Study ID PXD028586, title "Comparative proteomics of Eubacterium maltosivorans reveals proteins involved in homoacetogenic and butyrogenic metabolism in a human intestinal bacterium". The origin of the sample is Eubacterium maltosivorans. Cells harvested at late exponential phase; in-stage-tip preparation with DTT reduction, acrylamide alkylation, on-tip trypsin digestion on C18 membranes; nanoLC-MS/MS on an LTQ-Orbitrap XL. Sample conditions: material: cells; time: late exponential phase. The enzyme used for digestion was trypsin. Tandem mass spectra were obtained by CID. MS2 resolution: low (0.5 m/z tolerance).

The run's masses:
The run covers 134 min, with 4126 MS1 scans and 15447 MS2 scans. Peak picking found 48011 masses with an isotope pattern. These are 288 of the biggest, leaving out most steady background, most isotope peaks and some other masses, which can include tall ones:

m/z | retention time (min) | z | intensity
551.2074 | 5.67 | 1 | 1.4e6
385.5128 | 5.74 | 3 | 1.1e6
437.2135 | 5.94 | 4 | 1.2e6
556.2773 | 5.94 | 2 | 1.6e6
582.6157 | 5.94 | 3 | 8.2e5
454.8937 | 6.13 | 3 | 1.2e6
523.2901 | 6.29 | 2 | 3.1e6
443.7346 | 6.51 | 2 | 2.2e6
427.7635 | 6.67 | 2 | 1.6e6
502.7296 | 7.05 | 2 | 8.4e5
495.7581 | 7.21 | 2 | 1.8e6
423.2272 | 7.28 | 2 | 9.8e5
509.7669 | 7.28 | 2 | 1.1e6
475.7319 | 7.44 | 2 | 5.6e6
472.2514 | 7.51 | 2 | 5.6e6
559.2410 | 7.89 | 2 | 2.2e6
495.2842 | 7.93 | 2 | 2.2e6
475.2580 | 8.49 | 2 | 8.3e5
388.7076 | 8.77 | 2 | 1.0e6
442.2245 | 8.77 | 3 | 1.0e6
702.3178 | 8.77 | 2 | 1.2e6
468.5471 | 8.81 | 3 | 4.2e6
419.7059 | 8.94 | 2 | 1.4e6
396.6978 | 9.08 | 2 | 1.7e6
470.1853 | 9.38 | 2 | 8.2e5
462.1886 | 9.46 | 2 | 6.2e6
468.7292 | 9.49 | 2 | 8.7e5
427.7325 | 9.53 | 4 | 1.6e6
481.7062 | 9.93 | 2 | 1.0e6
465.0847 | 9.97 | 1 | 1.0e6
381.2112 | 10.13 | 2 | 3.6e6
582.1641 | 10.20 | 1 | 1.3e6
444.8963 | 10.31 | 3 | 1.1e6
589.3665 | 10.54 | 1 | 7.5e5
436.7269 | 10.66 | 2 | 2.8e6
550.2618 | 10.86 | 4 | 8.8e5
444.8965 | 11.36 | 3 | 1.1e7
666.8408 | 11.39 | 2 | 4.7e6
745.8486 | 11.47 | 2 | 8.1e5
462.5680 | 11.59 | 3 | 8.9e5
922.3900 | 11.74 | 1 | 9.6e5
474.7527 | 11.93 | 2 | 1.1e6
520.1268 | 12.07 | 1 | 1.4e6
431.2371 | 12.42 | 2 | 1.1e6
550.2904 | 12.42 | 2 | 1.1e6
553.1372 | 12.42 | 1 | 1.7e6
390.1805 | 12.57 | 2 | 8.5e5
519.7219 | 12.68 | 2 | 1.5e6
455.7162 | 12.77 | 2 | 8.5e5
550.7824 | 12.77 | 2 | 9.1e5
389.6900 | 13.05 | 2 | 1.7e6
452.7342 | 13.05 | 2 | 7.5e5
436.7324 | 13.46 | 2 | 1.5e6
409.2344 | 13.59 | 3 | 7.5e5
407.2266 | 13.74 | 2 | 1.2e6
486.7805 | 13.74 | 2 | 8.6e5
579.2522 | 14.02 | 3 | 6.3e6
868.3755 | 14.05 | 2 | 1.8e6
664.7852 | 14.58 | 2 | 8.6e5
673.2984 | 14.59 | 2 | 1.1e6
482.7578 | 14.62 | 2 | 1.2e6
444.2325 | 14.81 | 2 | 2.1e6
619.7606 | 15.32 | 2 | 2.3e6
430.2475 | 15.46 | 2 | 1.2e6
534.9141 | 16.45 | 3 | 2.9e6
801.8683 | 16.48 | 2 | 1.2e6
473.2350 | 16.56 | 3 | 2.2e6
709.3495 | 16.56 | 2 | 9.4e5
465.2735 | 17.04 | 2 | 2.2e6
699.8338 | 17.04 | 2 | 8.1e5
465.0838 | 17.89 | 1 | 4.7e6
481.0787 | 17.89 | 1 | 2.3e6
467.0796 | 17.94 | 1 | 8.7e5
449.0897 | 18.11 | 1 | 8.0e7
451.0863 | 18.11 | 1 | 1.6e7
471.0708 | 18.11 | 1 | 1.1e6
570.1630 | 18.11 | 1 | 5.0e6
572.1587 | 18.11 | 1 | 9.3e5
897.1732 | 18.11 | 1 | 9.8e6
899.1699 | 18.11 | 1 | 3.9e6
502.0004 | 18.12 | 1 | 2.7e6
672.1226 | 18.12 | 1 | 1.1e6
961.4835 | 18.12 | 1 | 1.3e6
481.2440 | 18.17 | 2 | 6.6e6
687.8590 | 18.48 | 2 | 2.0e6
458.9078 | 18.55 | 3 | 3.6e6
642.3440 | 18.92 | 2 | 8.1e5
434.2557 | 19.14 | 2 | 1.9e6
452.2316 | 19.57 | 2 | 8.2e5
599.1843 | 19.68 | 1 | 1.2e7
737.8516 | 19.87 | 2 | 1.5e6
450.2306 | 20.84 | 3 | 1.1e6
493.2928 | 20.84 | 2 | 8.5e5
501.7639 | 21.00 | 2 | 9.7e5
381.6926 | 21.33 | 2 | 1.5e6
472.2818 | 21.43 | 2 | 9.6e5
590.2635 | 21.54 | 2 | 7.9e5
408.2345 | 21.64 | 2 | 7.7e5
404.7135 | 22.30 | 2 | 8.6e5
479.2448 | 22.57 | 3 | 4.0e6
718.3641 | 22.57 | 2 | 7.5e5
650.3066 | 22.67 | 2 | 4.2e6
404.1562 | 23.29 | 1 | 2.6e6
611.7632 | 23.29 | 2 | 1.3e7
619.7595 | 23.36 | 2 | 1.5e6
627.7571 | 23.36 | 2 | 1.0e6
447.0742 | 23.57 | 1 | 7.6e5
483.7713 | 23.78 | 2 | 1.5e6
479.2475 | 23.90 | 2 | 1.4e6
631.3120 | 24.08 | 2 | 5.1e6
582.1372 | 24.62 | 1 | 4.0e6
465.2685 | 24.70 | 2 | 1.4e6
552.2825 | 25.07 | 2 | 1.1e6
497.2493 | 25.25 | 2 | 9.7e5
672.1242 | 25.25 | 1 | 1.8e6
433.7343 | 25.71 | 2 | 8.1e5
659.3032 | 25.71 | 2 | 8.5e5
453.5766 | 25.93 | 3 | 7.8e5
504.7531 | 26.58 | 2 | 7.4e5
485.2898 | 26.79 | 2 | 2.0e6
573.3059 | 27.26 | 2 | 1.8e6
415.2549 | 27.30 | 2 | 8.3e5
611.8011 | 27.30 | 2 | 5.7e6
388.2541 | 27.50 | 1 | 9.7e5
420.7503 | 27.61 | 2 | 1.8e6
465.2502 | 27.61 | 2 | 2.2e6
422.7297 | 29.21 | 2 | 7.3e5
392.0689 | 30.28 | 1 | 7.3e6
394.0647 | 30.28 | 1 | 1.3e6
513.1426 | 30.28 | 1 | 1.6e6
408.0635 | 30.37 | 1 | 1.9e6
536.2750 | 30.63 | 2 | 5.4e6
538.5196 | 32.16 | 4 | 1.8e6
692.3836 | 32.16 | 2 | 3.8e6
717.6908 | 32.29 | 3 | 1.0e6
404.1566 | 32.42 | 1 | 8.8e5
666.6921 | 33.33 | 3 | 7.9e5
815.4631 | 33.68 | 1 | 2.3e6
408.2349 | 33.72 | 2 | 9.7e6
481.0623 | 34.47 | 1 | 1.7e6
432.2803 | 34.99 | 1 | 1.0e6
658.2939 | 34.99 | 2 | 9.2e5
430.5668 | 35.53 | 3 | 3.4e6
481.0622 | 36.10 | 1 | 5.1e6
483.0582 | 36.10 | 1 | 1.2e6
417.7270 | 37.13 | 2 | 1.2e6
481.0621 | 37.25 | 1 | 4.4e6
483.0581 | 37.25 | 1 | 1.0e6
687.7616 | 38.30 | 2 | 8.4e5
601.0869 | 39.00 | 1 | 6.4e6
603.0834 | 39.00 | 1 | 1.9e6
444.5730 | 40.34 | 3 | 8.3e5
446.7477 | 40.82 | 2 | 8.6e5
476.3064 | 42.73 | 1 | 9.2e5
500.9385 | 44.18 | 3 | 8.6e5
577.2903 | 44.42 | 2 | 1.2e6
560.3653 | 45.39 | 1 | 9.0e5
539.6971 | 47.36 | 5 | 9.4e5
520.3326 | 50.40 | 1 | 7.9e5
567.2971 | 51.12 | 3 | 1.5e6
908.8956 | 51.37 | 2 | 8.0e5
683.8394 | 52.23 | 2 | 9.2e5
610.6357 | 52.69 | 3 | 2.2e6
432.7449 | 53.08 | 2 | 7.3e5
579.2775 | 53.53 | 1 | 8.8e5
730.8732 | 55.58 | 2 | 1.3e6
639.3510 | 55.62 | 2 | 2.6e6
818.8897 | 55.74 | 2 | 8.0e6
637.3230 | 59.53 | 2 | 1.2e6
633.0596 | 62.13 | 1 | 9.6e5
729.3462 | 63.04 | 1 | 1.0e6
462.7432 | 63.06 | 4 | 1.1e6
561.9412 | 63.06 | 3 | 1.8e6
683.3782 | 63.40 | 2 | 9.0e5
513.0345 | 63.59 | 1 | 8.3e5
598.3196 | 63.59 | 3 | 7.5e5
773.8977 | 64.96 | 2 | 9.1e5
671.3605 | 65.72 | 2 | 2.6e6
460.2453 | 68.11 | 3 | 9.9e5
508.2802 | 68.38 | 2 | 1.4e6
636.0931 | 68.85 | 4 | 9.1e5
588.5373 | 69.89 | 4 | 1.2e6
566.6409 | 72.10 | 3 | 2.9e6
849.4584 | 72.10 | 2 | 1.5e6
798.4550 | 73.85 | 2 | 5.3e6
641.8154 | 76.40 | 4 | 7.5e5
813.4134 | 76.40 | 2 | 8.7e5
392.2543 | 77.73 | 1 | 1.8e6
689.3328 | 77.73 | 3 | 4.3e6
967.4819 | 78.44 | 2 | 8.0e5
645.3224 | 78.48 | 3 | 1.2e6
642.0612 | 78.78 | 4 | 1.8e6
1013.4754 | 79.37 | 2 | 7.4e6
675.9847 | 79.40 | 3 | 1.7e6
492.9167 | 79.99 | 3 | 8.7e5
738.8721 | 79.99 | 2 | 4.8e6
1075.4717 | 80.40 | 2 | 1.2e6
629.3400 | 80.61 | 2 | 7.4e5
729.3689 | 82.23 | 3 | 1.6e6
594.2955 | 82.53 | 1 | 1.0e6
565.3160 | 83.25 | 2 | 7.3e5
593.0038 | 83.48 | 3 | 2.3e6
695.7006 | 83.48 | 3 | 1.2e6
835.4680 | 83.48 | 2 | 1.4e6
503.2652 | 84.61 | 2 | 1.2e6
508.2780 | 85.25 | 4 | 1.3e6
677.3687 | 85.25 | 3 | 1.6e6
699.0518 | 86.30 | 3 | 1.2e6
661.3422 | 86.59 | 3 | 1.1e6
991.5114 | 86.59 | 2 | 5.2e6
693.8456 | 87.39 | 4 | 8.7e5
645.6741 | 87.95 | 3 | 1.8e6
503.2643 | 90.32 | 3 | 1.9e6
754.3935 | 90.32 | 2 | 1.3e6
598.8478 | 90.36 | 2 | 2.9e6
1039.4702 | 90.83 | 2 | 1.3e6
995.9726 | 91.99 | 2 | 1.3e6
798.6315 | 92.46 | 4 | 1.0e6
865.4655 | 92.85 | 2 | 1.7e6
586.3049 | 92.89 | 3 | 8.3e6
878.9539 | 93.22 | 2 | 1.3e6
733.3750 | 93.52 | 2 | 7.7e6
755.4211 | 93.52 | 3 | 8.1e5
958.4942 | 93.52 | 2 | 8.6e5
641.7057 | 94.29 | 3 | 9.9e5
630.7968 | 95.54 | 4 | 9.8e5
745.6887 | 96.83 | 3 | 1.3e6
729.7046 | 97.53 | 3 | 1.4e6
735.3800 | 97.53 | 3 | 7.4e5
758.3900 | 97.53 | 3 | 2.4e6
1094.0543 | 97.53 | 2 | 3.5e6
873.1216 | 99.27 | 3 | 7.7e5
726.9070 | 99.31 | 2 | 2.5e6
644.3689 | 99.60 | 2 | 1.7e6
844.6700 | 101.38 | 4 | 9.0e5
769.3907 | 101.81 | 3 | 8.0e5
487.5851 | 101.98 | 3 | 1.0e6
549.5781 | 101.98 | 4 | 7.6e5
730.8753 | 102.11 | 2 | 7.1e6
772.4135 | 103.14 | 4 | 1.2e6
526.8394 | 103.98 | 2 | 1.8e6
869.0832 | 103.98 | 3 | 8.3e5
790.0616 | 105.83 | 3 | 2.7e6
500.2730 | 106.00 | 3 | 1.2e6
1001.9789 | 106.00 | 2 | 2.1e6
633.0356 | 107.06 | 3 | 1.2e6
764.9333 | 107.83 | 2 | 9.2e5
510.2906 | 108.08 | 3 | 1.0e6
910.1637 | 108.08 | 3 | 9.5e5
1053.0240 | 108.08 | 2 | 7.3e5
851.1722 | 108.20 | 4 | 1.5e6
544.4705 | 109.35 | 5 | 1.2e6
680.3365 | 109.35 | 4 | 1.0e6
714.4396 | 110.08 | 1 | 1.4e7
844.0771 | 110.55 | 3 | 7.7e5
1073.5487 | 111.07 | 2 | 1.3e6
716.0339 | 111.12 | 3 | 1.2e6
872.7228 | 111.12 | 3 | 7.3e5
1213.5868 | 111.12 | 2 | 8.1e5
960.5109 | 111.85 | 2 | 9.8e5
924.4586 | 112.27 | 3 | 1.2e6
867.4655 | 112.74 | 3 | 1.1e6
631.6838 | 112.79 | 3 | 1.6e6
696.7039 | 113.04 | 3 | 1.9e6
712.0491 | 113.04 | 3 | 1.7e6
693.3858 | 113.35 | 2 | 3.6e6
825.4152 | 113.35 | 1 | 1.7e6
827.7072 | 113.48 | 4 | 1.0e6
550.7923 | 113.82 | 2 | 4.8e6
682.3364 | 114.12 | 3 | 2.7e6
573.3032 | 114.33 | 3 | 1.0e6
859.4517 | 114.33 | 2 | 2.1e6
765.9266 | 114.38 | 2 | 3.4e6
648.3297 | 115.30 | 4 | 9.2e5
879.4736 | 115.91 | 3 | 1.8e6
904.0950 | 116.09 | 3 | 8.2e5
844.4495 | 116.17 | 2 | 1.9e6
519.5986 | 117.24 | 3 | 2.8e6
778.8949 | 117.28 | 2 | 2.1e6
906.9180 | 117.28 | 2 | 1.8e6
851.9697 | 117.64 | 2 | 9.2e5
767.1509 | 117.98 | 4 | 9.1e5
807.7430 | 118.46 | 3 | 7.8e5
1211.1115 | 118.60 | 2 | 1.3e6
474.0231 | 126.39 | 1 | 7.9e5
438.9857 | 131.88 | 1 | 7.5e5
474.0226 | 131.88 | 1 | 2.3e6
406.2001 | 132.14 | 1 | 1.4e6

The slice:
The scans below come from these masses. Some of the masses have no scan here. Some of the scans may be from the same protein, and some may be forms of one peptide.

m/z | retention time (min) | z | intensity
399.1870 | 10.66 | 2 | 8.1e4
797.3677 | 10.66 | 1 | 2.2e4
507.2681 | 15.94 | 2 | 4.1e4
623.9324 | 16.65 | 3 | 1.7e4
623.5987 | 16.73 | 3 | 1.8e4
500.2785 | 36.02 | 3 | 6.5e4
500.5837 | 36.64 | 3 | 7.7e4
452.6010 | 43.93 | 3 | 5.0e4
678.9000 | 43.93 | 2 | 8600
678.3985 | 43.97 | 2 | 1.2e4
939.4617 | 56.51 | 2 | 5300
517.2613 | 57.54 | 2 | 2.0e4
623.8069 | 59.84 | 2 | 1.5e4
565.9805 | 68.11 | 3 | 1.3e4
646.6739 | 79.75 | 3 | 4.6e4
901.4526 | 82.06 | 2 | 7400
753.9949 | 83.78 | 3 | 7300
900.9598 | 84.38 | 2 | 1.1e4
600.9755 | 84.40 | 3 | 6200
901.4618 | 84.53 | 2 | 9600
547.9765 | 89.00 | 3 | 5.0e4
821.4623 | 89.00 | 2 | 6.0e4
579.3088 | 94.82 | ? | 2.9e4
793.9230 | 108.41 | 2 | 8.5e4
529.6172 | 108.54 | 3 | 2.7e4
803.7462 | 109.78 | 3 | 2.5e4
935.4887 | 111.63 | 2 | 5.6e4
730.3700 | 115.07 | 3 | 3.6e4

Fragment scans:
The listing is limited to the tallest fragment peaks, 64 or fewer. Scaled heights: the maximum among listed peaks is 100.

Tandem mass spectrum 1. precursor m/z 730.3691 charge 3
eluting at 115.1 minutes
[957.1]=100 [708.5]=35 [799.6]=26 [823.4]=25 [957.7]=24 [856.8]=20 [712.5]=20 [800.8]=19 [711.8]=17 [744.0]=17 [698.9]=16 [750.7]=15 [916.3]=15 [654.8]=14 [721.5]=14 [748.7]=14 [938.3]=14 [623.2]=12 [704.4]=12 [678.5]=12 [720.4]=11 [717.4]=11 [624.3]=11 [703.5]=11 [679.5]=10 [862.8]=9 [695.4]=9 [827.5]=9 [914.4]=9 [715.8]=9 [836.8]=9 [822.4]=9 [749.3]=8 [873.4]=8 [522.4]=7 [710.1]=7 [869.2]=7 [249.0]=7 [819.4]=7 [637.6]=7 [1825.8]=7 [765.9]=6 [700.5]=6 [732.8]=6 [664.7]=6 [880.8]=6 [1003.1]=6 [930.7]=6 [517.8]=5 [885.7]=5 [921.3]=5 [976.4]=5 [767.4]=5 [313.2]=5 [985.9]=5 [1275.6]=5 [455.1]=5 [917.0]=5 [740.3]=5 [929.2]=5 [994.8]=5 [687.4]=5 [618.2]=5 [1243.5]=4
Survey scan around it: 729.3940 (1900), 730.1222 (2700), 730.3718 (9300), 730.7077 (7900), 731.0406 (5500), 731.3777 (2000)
Identified fragments: {"249.0": "a2", "695.4": "y11 2+", "703.5": "b6", "740.3": "y6-H2O", "744.0": "y12 2+", "856.8": "y14 2+", "873.4": "y7", "921.3": "y15 2+", "957.1": "y16 2+"}
Possible identities: {"YLAELLPMQKEDFMGIYK": "highly likely, 90%"}

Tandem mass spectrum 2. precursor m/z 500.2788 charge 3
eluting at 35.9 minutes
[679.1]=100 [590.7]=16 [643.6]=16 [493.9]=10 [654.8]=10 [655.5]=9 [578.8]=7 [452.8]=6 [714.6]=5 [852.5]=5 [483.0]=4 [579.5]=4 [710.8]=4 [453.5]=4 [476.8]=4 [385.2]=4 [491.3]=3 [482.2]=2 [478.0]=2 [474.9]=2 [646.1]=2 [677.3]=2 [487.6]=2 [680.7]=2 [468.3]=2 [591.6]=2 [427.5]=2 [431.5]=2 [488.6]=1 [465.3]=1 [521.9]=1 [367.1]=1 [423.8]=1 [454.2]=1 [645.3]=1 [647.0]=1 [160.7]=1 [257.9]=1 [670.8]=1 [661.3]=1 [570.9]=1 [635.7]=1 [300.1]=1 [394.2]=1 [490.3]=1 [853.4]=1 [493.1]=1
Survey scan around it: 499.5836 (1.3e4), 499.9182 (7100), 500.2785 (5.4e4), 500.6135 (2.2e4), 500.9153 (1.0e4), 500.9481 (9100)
Identified fragments: {"385.2": "y3-NH3", "476.8": "y13 3+", "578.8": "y10 2+", "643.6": "y11 2+", "679.1": "y12 2+", "714.6": "y13 2+"}
Possible identities: {"AAAENGEEVILVRK": "almost certain, 99%"}

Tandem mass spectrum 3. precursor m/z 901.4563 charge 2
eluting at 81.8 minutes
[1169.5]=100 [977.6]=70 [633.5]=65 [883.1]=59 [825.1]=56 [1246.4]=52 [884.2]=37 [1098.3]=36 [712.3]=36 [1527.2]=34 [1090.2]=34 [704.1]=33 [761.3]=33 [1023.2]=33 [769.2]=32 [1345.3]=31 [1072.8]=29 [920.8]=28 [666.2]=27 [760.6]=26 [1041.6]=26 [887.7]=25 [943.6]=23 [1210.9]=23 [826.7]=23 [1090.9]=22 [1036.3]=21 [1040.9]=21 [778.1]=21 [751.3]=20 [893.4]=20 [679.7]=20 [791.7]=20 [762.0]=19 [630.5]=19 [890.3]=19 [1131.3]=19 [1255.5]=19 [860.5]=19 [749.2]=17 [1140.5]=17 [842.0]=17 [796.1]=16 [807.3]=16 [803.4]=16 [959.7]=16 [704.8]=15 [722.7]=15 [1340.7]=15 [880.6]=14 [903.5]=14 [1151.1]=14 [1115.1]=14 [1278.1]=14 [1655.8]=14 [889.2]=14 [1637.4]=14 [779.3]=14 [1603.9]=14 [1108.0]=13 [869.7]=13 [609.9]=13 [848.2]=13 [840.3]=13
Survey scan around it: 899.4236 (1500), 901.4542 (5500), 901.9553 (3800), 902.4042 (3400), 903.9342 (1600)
Identified fragments: {"633.5": "y5", "704.1": "y6", "712.3": "b7", "761.3": "y7", "807.3": "b8-H2O", "890.3": "y8", "977.6": "y9", "1041.6": "b10", "1090.2": "y10", "1098.3": "b11", "1169.5": "b12", "1246.4": "y12", "1340.7": "b14", "1345.3": "y13", "1603.9": "y15", "1655.8": "b16"}
Possible identities: {"VVEEVGVLSEGANGWQ[+0.9840]K": "about even, 50%", "VVEEVGVLSEGAN[+0.9840]GWQK": "about even, 50%"}

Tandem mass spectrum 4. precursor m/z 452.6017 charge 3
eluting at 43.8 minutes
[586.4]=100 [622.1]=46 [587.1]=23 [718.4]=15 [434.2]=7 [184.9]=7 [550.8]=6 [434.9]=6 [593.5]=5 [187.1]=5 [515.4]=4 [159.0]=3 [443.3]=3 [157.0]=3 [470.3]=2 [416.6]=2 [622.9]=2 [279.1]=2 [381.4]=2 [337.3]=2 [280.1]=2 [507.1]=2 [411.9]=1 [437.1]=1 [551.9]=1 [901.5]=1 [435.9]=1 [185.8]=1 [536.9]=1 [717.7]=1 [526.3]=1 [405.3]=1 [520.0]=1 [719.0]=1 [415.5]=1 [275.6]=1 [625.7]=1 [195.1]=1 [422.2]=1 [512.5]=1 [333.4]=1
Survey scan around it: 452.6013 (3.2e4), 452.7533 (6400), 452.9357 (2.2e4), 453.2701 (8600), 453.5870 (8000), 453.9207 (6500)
Identified fragments: {"515.4": "y9 2+", "550.8": "y10 2+", "586.4": "y11 2+", "622.1": "y12 2+"}
Possible identities: {"LAAAQAALEIKEK": "almost certain, 99%"}

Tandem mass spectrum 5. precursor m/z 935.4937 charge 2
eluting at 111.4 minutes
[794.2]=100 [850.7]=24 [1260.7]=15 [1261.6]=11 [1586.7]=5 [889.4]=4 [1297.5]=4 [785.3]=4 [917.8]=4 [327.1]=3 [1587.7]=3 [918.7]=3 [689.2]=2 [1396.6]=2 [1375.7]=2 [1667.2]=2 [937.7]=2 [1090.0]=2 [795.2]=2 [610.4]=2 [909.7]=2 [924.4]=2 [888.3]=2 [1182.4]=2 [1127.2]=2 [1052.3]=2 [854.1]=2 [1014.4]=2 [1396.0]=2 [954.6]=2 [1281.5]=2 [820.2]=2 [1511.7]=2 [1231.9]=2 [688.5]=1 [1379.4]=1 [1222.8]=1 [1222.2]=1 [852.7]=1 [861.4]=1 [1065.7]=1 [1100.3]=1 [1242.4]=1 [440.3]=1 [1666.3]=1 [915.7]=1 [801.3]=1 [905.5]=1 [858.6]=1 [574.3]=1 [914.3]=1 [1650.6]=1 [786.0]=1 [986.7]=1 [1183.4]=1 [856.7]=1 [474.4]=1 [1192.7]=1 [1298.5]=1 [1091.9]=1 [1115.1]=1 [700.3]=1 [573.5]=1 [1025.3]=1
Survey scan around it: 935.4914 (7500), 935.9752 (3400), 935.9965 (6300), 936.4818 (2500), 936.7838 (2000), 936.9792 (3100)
Identified fragments: {"610.4": "b6", "689.2": "b7-H2O", "794.2": "y15 2+", "850.7": "y16 2+", "888.3": "y9", "1260.7": "y12", "1261.6": "y12 iso1", "1297.5": "b12", "1298.5": "b12 iso1", "1375.7": "y13", "1396.6": "b13", "1586.7": "y15", "1587.7": "y15 iso1"}
Possible identities: {"GILPNDPFQSIDVNGVGK": "almost certain, 99%"}

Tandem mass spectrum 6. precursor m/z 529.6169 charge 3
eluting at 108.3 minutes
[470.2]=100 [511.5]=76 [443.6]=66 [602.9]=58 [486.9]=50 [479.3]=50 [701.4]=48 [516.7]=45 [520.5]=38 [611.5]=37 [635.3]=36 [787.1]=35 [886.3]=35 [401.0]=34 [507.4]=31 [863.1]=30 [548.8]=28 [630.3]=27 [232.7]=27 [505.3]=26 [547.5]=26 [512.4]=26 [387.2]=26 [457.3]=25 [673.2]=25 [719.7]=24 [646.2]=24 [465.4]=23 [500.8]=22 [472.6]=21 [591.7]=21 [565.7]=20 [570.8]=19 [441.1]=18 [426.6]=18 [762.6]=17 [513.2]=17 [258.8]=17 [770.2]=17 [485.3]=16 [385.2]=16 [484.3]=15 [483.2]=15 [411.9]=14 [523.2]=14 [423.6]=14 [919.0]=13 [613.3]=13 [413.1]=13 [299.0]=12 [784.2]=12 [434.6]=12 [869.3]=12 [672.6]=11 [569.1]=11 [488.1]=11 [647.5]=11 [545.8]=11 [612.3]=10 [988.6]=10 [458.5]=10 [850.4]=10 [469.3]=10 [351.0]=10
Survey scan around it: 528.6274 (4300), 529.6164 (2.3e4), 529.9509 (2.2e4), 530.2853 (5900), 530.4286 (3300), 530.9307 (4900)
Identified fragments: {"351.0": "y7 2+", "387.2": "y3", "401.0": "y8 2+", "443.6": "b8 2+", "457.3": "y9 2+", "470.2": "b9-H2O 2+", "479.3": "b9 2+", "613.3": "y6-NH3", "630.3": "y6", "635.3": "y12 2+", "701.4": "y7", "886.3": "b8"}
Possible identities: {"ESTLENLVAGDAVLR": "almost certain, 99%"}

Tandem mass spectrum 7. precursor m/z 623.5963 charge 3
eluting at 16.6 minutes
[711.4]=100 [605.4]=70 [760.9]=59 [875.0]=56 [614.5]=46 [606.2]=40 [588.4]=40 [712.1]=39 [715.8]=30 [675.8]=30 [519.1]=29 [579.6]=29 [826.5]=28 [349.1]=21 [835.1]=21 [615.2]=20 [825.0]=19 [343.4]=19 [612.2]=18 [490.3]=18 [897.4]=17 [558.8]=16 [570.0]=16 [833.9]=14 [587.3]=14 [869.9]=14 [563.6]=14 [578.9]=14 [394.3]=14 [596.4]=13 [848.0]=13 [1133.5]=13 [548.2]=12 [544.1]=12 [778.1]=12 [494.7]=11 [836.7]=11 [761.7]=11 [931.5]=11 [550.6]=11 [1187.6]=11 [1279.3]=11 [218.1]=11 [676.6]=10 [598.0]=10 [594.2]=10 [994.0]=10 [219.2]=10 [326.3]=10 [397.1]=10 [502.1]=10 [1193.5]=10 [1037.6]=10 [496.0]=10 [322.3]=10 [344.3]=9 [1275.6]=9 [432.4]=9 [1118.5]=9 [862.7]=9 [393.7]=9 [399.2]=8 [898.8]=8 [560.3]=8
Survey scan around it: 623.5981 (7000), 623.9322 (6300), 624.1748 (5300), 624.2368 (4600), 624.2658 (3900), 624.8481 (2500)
Identified fragments: {"218.1": "y2", "349.1": "b2", "496.0": "y9 2+", "519.1": "b4", "560.3": "y10 2+", "588.4": "b10-H2O 2+ or b10-NH3 2+", "675.8": "y12 2+", "711.4": "y13 2+", "760.9": "y14 2+", "826.5": "b14 2+", "848.0": "y15 2+", "875.0": "y8", "994.0": "b8"}
Possible identities: {"C[+71.0371]C[+71.0371]VAGC[+71.0371]EDAKVDEDAK": "almost certain, 99%"}

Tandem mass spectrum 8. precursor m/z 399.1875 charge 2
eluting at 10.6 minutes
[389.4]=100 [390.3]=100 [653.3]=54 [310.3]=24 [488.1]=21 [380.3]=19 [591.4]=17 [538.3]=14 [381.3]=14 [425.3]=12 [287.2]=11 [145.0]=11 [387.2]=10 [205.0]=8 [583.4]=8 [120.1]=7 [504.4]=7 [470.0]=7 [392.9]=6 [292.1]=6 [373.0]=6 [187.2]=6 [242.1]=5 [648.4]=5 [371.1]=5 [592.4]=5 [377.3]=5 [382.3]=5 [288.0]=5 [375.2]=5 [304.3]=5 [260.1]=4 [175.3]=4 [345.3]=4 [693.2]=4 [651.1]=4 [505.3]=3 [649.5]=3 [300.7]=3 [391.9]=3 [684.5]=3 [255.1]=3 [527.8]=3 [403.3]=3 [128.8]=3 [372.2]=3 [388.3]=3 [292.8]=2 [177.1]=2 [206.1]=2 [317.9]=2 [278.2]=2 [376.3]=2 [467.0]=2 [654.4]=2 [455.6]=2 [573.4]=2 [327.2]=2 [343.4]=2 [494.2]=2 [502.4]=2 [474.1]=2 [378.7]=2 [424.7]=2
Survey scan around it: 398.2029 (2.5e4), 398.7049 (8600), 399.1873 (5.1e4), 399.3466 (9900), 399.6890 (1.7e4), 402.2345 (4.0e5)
Identified fragments: {"145.0": "b2", "242.1": "b3-H2O", "260.1": "b3", "310.3": "y2", "373.0": "b4", "425.3": "y3", "488.1": "b5", "538.3": "y4", "653.3": "y5", "654.4": "y5 iso1"}
Possible identities: {"GSDIDYK": "almost certain, 99%"}

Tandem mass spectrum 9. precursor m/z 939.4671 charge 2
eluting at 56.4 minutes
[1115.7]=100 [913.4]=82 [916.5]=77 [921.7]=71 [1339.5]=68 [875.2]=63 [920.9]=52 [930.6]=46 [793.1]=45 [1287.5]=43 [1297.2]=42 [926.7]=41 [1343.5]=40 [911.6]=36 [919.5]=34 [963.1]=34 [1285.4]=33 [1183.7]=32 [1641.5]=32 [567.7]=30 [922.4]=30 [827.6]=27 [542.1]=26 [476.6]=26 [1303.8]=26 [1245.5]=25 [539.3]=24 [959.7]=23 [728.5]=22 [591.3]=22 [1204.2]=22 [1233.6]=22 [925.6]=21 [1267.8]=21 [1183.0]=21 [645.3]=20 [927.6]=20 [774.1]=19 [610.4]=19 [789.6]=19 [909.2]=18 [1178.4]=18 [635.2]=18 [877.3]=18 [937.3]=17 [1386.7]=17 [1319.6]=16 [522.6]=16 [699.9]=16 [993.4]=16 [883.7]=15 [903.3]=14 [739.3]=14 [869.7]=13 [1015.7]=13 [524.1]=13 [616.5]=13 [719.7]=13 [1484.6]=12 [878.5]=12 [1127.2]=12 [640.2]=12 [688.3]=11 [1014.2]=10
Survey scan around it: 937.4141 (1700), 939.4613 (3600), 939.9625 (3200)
Identified fragments: {"539.3": "y4", "739.3": "y6", "913.4": "y8", "930.6": "precursor-H2O 2+", "1014.2": "y9", "1115.7": "y10", "1339.5": "b13", "1343.5": "y12", "1484.6": "b14-H2O"}
Possible identities: {"TGQTFEVTTSSTVYQTK": "highly likely, 90%"}

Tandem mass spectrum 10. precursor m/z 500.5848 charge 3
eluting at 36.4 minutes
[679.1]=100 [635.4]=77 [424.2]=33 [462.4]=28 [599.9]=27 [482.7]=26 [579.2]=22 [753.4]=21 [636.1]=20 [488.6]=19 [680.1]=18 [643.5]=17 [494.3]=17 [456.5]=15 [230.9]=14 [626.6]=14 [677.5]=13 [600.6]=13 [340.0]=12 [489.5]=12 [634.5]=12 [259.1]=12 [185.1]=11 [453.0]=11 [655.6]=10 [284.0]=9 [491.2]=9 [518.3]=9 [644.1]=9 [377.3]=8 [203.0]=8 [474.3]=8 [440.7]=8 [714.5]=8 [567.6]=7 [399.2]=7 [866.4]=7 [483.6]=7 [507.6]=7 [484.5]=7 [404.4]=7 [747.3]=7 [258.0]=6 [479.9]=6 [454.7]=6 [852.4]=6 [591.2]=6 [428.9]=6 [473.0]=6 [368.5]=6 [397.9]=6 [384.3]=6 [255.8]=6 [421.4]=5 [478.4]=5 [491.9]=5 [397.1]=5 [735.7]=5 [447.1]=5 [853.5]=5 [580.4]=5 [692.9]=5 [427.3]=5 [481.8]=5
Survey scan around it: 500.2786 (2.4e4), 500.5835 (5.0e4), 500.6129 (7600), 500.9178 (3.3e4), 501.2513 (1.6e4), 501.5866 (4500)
Identified fragments: {"203.0": "a2 or y3 2+", "259.1": "y2-NH3", "377.3": "y6 2+", "404.4": "y3", "424.2": "y11 3+", "462.4": "y12 3+", "599.9": "y10 2+", "626.6": "y11-H2O 2+", "634.5": "b6", "635.4": "y11 2+", "677.5": "b12 2+", "692.9": "y12 2+", "747.3": "b7", "753.4": "y6", "866.4": "y7"}
Possible identities: {"DDAGKFIGEYKEK": "almost certain, 99%"}

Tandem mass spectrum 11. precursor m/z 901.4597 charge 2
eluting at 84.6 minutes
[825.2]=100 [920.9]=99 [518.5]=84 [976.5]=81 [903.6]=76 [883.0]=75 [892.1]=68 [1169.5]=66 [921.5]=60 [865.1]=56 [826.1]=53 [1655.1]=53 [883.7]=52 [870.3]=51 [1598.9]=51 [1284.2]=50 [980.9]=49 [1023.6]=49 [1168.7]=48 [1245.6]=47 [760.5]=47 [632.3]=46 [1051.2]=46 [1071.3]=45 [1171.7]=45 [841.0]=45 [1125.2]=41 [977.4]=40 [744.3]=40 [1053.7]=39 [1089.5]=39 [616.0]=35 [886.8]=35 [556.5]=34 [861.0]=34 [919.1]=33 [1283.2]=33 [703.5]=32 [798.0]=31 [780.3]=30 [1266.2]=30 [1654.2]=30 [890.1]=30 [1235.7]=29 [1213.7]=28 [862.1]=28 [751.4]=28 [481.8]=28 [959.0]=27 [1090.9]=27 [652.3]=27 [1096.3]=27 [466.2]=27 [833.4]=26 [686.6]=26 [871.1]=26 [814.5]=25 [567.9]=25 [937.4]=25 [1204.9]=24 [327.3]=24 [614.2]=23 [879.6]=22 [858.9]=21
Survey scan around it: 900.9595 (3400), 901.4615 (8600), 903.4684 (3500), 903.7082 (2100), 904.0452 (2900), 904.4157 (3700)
Identified fragments: {"518.5": "y4", "556.5": "b5", "632.3": "y5", "703.5": "y6", "760.5": "y7", "892.1": "precursor-H2O 2+", "976.5": "y9", "977.4": "y9 iso1", "1023.6": "b10-H2O", "1089.5": "y10", "1169.5": "b12", "1245.6": "y12"}
Possible identities: {"VVEEVGVLSEGANGWQK via the M+1 peak": "almost certain, 99%"}

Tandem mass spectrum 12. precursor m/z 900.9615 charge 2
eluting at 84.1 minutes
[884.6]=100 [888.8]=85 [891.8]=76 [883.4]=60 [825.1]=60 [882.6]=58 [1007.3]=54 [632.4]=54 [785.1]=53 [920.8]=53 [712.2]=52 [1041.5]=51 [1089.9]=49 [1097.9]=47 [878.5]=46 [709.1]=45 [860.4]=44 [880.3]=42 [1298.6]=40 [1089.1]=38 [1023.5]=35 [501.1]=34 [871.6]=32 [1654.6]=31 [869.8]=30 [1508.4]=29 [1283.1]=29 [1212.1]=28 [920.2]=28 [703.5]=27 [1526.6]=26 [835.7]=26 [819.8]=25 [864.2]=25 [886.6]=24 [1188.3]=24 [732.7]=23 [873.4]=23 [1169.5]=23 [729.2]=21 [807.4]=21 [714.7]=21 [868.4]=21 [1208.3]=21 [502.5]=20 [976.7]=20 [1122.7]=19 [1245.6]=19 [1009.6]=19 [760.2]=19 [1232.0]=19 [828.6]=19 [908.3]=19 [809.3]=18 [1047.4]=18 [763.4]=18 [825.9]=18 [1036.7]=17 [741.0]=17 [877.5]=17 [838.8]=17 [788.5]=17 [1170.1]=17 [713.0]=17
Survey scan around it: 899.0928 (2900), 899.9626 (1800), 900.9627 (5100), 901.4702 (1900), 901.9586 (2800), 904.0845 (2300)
Identified fragments: {"632.4": "y5", "712.2": "b7", "760.2": "y7", "807.4": "b8-H2O", "825.1": "b8", "891.8": "precursor-H2O 2+", "1023.5": "b10-H2O", "1041.5": "b10", "1089.1": "y10", "1169.5": "b12", "1188.3": "y11", "1245.6": "y12", "1526.6": "b15", "1654.6": "b16"}
Possible identities: {"VVEEVGVLSEGANGWQK": "almost certain, 99%"}

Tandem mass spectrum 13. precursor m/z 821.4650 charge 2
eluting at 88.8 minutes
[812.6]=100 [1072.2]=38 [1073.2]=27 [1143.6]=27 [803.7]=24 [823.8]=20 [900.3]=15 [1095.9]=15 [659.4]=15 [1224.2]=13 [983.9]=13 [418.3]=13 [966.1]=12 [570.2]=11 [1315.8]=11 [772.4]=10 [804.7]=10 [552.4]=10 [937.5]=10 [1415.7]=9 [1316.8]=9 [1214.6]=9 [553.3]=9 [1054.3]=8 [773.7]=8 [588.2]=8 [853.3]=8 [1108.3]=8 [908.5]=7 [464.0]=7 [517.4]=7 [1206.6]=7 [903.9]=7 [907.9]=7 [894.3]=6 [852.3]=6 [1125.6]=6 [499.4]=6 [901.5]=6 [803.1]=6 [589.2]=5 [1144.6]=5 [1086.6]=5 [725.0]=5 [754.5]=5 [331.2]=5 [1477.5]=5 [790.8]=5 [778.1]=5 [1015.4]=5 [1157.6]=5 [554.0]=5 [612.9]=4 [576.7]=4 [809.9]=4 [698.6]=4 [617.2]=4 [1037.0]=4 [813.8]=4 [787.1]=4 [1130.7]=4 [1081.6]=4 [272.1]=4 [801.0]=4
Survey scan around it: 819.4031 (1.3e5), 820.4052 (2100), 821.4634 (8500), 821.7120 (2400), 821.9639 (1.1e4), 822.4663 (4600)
Identified fragments: {"331.2": "y3", "418.3": "y4", "517.4": "y5", "552.4": "b6-H2O", "570.2": "b6", "588.2": "y6", "659.4": "y7", "754.5": "y8-H2O", "772.4": "y8", "812.6": "precursor-H2O 2+", "852.3": "b10-H2O", "853.3": "b10-NH3", "900.3": "y10", "901.5": "y10 iso1", "1015.4": "y11", "1072.2": "y12", "1073.2": "y12 iso1", "1143.6": "y13", "1144.6": "y13 iso1", "1206.6": "b14-H2O", "1214.6": "y14", "1315.8": "y15", "1316.8": "y15 iso1"}
Possible identities: {"QVVTAAGDGAIAAVSAIK": "almost certain, 99%"}

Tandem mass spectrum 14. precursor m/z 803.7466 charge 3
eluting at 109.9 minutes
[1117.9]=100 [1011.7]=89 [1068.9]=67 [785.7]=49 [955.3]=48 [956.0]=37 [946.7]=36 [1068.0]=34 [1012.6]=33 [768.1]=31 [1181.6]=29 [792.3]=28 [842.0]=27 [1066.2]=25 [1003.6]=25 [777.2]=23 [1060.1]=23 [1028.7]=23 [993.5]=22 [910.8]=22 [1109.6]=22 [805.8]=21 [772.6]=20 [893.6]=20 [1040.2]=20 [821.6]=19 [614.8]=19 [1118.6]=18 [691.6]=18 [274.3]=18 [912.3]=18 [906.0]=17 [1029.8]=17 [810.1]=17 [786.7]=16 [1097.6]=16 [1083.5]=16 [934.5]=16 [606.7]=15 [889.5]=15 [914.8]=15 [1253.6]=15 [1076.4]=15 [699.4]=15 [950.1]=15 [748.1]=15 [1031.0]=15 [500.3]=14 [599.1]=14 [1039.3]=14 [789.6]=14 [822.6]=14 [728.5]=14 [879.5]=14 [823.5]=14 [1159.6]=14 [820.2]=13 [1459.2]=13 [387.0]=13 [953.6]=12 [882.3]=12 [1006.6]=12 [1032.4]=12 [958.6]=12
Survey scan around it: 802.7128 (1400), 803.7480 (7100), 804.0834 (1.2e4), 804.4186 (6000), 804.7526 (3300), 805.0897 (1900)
Identified fragments: {"274.3": "y2", "500.3": "y4", "614.8": "y11 2+", "691.6": "b13 2+", "728.5": "y6", "768.1": "b15-H2O 2+", "777.2": "b15 2+ or y15-NH3 2+", "785.7": "y15 2+", "946.7": "b18-H2O 2+", "950.1": "y18 2+", "955.3": "b18 2+", "1011.7": "b19 2+ or y9-NH3", "1028.7": "y9", "1029.8": "y9 iso1", "1068.9": "b20 2+", "1117.9": "b21 2+", "1181.6": "b11"}
Possible identities: {"VYFTAEEAKAAAENGEEVILVR": "almost certain, 99%"}

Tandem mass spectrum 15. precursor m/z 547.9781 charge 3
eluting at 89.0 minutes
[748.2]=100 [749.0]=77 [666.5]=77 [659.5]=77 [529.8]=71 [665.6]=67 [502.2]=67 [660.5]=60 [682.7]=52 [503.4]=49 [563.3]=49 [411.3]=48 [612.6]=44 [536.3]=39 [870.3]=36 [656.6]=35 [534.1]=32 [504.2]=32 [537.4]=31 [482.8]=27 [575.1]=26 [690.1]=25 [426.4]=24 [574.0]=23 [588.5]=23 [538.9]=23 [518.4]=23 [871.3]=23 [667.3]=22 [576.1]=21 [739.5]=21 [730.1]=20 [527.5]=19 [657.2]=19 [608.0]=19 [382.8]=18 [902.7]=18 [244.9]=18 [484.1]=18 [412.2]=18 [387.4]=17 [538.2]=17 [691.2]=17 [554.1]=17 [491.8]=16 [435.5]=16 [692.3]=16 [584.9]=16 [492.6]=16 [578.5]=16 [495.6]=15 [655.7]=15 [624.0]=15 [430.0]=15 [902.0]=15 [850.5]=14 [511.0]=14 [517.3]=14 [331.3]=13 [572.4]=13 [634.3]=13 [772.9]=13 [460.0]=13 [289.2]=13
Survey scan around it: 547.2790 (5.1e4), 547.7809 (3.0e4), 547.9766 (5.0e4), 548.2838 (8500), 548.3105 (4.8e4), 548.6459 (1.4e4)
The same neutral mass as scan 13, at another charge and at about the same time. Shared peaks include that scan's y3, y5, y6 and y7.
Identified fragments: {"331.3": "y3", "517.3": "y5", "563.3": "b13 2+", "572.4": "y13 2+", "588.5": "y6", "608.0": "y14 2+", "656.6": "b15 2+", "659.5": "y7", "870.3": "b10", "871.3": "b10 iso1"}
Possible identities: {"QVVTAAGDGAIAAVSAIK": "highly likely, 90%"}

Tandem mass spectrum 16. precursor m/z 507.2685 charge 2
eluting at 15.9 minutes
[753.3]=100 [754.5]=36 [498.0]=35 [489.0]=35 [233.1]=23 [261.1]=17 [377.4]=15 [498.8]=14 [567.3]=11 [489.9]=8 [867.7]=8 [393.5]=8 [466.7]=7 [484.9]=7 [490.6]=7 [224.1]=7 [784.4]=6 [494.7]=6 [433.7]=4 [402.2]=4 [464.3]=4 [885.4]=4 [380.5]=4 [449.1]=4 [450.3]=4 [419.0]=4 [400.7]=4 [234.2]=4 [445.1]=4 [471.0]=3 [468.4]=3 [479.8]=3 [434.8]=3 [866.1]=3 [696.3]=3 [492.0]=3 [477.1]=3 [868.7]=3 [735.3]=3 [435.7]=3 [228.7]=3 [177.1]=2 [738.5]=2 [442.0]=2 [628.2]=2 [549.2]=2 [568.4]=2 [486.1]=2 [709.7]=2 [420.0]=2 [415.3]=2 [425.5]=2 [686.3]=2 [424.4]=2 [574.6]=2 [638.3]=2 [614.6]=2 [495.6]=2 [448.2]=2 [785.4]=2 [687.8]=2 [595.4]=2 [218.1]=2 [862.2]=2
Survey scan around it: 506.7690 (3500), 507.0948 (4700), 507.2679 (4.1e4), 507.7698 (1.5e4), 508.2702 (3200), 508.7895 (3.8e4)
Against scan 10, this peptide measures about 486.21 Da lighter. Shared peaks include that scan's y6 and y6 2+. Shifted by that mass: scan 10's b7 to 261.1 (b2 here).
Identified fragments: {"233.1": "a2", "261.1": "b2", "377.4": "y6 2+", "498.0": "precursor-H2O 2+", "549.2": "y4-H2O", "567.3": "y4", "568.4": "y4 iso1", "696.3": "y5", "735.3": "y6-H2O", "738.5": "b6", "753.3": "y6", "754.5": "y6 iso1"}
Possible identities: {"FIGEYKEK": "almost certain, 99%"}

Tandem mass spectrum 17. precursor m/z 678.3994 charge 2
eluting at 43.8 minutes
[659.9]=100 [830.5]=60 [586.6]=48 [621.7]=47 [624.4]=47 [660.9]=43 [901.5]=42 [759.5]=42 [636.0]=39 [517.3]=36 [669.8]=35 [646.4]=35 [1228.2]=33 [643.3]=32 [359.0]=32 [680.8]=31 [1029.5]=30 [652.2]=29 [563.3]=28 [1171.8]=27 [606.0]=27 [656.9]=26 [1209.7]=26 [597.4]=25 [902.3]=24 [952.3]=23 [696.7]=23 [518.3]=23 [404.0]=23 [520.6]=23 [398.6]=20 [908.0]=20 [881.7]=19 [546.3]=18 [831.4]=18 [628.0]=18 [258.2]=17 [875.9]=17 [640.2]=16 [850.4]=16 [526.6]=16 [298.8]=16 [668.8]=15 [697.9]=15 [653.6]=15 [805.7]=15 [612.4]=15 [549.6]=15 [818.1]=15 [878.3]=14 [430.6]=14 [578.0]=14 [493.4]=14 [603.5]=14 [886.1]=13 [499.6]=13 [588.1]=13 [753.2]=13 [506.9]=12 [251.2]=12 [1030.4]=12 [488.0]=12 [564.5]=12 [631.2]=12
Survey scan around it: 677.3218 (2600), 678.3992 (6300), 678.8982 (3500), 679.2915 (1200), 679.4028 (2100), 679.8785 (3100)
Identified fragments: {"258.2": "y2-H2O", "517.3": "y4", "586.6": "y11 2+", "597.4": "b7", "621.7": "y12 2+", "646.4": "y5", "669.8": "precursor-H2O 2+", "759.5": "y6", "830.5": "y7", "831.4": "y7 iso1", "901.5": "y8", "902.3": "y8 iso1", "1029.5": "y9", "1030.4": "y9 iso1", "1209.7": "b12"}
Possible identities: {"LAAAQAALEIKEK": "almost certain, 99%"}

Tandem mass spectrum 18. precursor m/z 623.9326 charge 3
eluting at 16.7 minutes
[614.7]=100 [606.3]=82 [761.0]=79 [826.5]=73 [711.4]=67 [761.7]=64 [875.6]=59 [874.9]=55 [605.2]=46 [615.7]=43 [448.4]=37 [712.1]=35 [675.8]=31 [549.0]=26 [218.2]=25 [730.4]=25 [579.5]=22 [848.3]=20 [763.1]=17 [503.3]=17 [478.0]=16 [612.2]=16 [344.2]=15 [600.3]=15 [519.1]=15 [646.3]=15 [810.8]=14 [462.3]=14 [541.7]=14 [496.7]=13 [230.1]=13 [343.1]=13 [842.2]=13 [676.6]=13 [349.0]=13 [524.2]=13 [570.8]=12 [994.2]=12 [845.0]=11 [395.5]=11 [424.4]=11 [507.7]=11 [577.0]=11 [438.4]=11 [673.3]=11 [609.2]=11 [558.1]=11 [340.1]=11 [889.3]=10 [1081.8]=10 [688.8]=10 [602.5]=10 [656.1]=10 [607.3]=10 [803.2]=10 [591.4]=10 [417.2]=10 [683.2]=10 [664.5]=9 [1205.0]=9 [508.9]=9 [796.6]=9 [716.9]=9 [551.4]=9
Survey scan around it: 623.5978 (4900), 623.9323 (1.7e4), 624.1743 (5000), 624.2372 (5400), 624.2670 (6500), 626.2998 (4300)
Identified fragments: {"218.2": "y2", "349.0": "b2", "438.4": "y8 2+", "448.4": "b3", "462.3": "y4", "519.1": "b4", "675.8": "y12 2+", "711.4": "y13 2+", "761.0": "y14 2+", "826.5": "b14 2+", "848.3": "y15 2+", "875.6": "y8", "994.2": "b8"}
Possible identities: {"C[+71.0371]C[+71.0371]VAGC[+71.0371]EDAKVDEDAK via the M+1 peak": "almost certain, 99%"}

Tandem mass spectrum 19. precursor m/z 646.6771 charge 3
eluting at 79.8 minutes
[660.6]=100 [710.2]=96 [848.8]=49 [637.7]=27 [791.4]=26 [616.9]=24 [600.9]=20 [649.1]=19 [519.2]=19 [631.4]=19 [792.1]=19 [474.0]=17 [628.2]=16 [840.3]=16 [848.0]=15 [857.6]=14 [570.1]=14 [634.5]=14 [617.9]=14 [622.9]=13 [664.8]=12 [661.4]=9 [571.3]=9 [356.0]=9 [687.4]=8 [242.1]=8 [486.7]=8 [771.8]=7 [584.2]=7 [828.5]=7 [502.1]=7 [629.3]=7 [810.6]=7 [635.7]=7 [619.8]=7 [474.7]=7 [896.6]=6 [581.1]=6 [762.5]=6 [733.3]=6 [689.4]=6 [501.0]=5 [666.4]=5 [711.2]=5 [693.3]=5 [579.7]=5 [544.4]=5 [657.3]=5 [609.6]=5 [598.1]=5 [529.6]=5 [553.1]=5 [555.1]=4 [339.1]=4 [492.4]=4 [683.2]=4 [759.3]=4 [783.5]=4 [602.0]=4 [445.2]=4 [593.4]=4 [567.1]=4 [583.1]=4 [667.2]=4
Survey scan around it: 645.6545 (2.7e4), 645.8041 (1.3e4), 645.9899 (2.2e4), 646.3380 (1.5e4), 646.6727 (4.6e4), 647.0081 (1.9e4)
Identified fragments: {"242.1": "b3", "356.0": "b4", "519.2": "b5", "555.1": "y5", "616.9": "y10 2+", "622.9": "y16 3+", "660.6": "y11 2+", "710.2": "y12 2+", "791.4": "y13 2+", "848.8": "y14 2+"}
Possible identities: {"AGLNYVSC[+71.0371]SPYRVPIAR via the M+1 peak": "almost certain, 99%"}

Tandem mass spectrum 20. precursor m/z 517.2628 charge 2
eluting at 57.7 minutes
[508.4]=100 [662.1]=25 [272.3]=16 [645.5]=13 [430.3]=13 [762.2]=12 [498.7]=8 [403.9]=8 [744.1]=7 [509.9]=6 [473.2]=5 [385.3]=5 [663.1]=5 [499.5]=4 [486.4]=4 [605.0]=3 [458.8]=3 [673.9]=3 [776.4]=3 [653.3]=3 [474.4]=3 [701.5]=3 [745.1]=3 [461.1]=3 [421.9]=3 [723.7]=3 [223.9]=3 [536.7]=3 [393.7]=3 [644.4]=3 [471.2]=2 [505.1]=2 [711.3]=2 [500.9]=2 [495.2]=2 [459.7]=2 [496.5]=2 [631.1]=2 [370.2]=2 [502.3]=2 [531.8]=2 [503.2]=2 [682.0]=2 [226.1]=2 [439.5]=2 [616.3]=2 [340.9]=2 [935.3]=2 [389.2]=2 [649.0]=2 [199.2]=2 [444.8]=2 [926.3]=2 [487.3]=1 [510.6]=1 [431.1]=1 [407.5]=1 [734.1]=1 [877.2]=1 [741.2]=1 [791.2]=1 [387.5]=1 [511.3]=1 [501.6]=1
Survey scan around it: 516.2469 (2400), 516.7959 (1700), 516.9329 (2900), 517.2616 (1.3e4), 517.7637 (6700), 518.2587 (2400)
Identified fragments: {"272.3": "y2", "385.3": "y3", "430.3": "y7-H2O 2+", "502.3": "b5-H2O", "508.4": "precursor-H2O 2+", "645.5": "y5", "762.2": "b7", "776.4": "y6"}
Possible identities: {"VGTMMEIPR": "almost certain, 98%"}

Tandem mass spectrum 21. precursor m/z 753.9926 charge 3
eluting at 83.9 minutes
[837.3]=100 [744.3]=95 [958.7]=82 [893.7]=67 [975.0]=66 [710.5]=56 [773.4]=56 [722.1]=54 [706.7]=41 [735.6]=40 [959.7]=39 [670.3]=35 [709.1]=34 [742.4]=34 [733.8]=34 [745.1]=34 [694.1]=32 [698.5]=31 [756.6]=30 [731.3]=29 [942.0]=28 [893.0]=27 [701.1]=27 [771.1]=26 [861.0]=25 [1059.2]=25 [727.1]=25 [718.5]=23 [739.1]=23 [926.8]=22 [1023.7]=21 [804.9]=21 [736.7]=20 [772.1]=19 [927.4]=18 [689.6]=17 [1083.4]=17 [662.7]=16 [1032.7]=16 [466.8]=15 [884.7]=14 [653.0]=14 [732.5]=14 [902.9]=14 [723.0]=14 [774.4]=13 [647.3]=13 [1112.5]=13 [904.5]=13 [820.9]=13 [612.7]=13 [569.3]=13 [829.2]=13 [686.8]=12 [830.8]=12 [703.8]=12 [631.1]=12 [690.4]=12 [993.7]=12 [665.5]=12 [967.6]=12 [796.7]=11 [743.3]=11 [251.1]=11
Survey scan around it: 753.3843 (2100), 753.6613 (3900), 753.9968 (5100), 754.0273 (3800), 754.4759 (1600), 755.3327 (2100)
Identified fragments: no ion series assigned
Possible identities: unknown

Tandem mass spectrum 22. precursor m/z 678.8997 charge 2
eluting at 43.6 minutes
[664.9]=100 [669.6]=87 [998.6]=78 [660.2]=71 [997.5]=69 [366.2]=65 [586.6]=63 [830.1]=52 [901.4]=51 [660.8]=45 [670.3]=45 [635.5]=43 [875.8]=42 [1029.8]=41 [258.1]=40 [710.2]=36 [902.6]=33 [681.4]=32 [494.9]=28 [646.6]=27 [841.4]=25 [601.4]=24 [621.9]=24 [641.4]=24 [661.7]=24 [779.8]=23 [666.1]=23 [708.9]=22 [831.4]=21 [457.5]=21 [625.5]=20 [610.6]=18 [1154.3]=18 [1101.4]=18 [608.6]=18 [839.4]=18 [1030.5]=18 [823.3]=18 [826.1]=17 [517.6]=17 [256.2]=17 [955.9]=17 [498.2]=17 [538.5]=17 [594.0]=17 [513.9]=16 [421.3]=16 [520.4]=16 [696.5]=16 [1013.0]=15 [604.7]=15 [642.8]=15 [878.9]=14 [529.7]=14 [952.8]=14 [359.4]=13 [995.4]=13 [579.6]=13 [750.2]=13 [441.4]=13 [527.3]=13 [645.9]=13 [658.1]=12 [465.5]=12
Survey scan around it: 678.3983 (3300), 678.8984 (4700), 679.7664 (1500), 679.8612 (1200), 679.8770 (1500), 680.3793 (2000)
Identified fragments: {"256.2": "b3", "586.6": "y11 2+", "621.9": "y12 2+", "669.6": "precursor-H2O 2+", "710.2": "b8", "830.1": "y7", "839.4": "b9", "901.4": "y8", "902.6": "y8 iso1", "1029.8": "y9"}
Possible identities: {"LAAAQAALEIKEK via the M+1 peak": "almost certain, 99%"}

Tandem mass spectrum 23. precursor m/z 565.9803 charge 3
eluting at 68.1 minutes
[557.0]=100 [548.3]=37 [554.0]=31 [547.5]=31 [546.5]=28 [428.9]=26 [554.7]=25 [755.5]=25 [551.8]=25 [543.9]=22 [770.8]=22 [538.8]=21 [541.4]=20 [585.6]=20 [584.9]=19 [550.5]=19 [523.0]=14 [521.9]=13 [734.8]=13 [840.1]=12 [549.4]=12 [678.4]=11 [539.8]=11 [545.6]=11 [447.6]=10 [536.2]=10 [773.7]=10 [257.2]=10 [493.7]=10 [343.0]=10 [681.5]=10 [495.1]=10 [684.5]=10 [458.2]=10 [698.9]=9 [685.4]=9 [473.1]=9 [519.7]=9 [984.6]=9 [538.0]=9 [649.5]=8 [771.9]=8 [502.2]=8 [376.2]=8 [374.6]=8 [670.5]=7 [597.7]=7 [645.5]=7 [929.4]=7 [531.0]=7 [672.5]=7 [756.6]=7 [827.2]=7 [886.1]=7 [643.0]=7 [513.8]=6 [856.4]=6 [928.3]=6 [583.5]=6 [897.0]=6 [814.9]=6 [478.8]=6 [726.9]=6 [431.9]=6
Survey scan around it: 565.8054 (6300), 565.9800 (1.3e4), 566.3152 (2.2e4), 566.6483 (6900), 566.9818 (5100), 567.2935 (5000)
Identified fragments: {"376.2": "y4", "428.9": "y10 2+", "513.8": "y12 2+", "548.3": "b12 2+", "557.0": "y13 2+", "649.5": "y15 2+", "670.5": "b7", "698.9": "y16 2+", "856.4": "y10"}
Possible identities: {"EAVVLASGLPASPGAATGK": "highly likely, 90%"}

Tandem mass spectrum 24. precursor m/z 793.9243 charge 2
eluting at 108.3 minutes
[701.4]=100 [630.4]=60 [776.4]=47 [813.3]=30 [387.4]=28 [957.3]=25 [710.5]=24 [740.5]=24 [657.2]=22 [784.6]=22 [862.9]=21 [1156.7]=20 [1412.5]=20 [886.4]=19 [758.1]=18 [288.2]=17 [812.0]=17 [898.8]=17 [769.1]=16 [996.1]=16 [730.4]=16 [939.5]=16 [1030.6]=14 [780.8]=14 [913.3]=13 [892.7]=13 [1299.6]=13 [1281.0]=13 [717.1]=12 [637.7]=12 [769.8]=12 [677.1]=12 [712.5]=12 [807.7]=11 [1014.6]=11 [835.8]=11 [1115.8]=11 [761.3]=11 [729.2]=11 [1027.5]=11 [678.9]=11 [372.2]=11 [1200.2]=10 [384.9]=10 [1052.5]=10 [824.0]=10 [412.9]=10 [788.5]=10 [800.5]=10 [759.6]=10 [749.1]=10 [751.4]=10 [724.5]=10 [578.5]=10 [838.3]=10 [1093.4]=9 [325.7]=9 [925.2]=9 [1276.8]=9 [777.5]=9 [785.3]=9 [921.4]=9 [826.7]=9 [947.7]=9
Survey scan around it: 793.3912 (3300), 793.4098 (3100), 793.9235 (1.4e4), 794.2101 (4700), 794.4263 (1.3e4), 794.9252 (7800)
The same neutral mass as scan 6, at another charge and at about the same time. The peaks in common include that scan's b8, y3, y6 and y7.
Identified fragments: {"288.2": "y2", "387.4": "y3", "630.4": "y6", "657.2": "b6-NH3", "701.4": "y7", "800.5": "y8", "886.4": "b8", "939.5": "b9-H2O", "1014.6": "b10", "1027.5": "y10", "1156.7": "y11", "1299.6": "b13", "1412.5": "b14"}
Possible identities: {"ESTLENLVAGDAVLR": "almost certain, 99%"}

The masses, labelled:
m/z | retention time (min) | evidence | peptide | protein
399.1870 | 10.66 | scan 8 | GSDIDYK | Pyruvate, phosphate dikinase (A0A4V1GLK3)
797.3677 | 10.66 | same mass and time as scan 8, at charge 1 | GSDIDYK | Pyruvate, phosphate dikinase (A0A4V1GLK3)
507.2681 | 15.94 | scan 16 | FIGEYKEK | Pyruvate, phosphate dikinase (A0A4V1GLK3)
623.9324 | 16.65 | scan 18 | C[+71.0371]C[+71.0371]VAGC[+71.0371]EDAKVDEDAK via the M+1 peak | Pyruvate, phosphate dikinase (A0A4V1GLK3)
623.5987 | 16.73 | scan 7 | C[+71.0371]C[+71.0371]VAGC[+71.0371]EDAKVDEDAK | Pyruvate, phosphate dikinase (A0A4V1GLK3)
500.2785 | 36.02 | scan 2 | AAAENGEEVILVRK | Pyruvate, phosphate dikinase (A0A4V1GLK3)
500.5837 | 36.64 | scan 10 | DDAGKFIGEYKEK | Pyruvate, phosphate dikinase (A0A4V1GLK3)
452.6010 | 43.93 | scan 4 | LAAAQAALEIKEK | Pyruvate, phosphate dikinase (A0A4V1GLK3)
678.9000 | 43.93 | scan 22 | LAAAQAALEIKEK via the M+1 peak | Pyruvate, phosphate dikinase (A0A4V1GLK3)
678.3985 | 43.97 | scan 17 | LAAAQAALEIKEK | Pyruvate, phosphate dikinase (A0A4V1GLK3)
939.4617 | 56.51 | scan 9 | TGQTFEVTTSSTVYQTK | trxB
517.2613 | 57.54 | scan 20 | VGTMMEIPR | Pyruvate, phosphate dikinase (A0A4V1GLK3)
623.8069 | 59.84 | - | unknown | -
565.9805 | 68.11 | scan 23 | EAVVLASGLPASPGAATGK | Pyruvate, phosphate dikinase (A0A4V1GLK3)
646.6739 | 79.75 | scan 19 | AGLNYVSC[+71.0371]SPYRVPIAR via the M+1 peak | Pyruvate, phosphate dikinase (A0A4V1GLK3)
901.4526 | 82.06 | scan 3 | VVEEVGVLSEGANGWQ[+0.9840]K (site uncertain) | Transcriptional coactivator p15 (PC4) C-terminal domain-containing protein (A0A2A5T8D4)
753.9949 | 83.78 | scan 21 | unknown | -
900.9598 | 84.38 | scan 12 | VVEEVGVLSEGANGWQK | Transcriptional coactivator p15 (PC4) C-terminal domain-containing protein (A0A2A5T8D4)
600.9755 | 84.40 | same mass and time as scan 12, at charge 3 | VVEEVGVLSEGANGWQK | Transcriptional coactivator p15 (PC4) C-terminal domain-containing protein (A0A2A5T8D4)
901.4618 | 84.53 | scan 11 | VVEEVGVLSEGANGWQK via the M+1 peak | Transcriptional coactivator p15 (PC4) C-terminal domain-containing protein (A0A2A5T8D4)
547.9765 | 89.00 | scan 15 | QVVTAAGDGAIAAVSAIK | trxB
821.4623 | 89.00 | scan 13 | QVVTAAGDGAIAAVSAIK | trxB
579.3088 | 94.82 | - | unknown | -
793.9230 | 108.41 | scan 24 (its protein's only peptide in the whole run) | ESTLENLVAGDAVLR | ATP-binding protein (A0A4P9CCS6) (rests on one peptide)
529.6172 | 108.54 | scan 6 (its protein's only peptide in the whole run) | ESTLENLVAGDAVLR | ATP-binding protein (A0A4P9CCS6) (rests on one peptide)
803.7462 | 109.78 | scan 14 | VYFTAEEAKAAAENGEEVILVR | Pyruvate, phosphate dikinase (A0A4V1GLK3)
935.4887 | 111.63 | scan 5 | GILPNDPFQSIDVNGVGK | Pyruvate, phosphate dikinase (A0A4V1GLK3)
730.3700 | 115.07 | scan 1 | YLAELLPMQKEDFMGIYK | Pyruvate, phosphate dikinase (A0A4V1GLK3)

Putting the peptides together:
- Scans 1, 2, 4, 5, 7, 8, 10, 14, 16, 17, 18, 19, 20, 22 and 23: 12 peptides of Pyruvate, phosphate dikinase (CPZ25_001755, A0A4V1GLK3). These scans cover residues 387-428, 465-480, 589-606, 732-747, 779-809 and 846-875 of its 875 residues.
- Scans 9, 13 and 15: 2 peptides of Thioredoxin reductase (trxB, A0A4P9CCD3). These scans cover residues 87-103 and 282-299 of its 310 residues.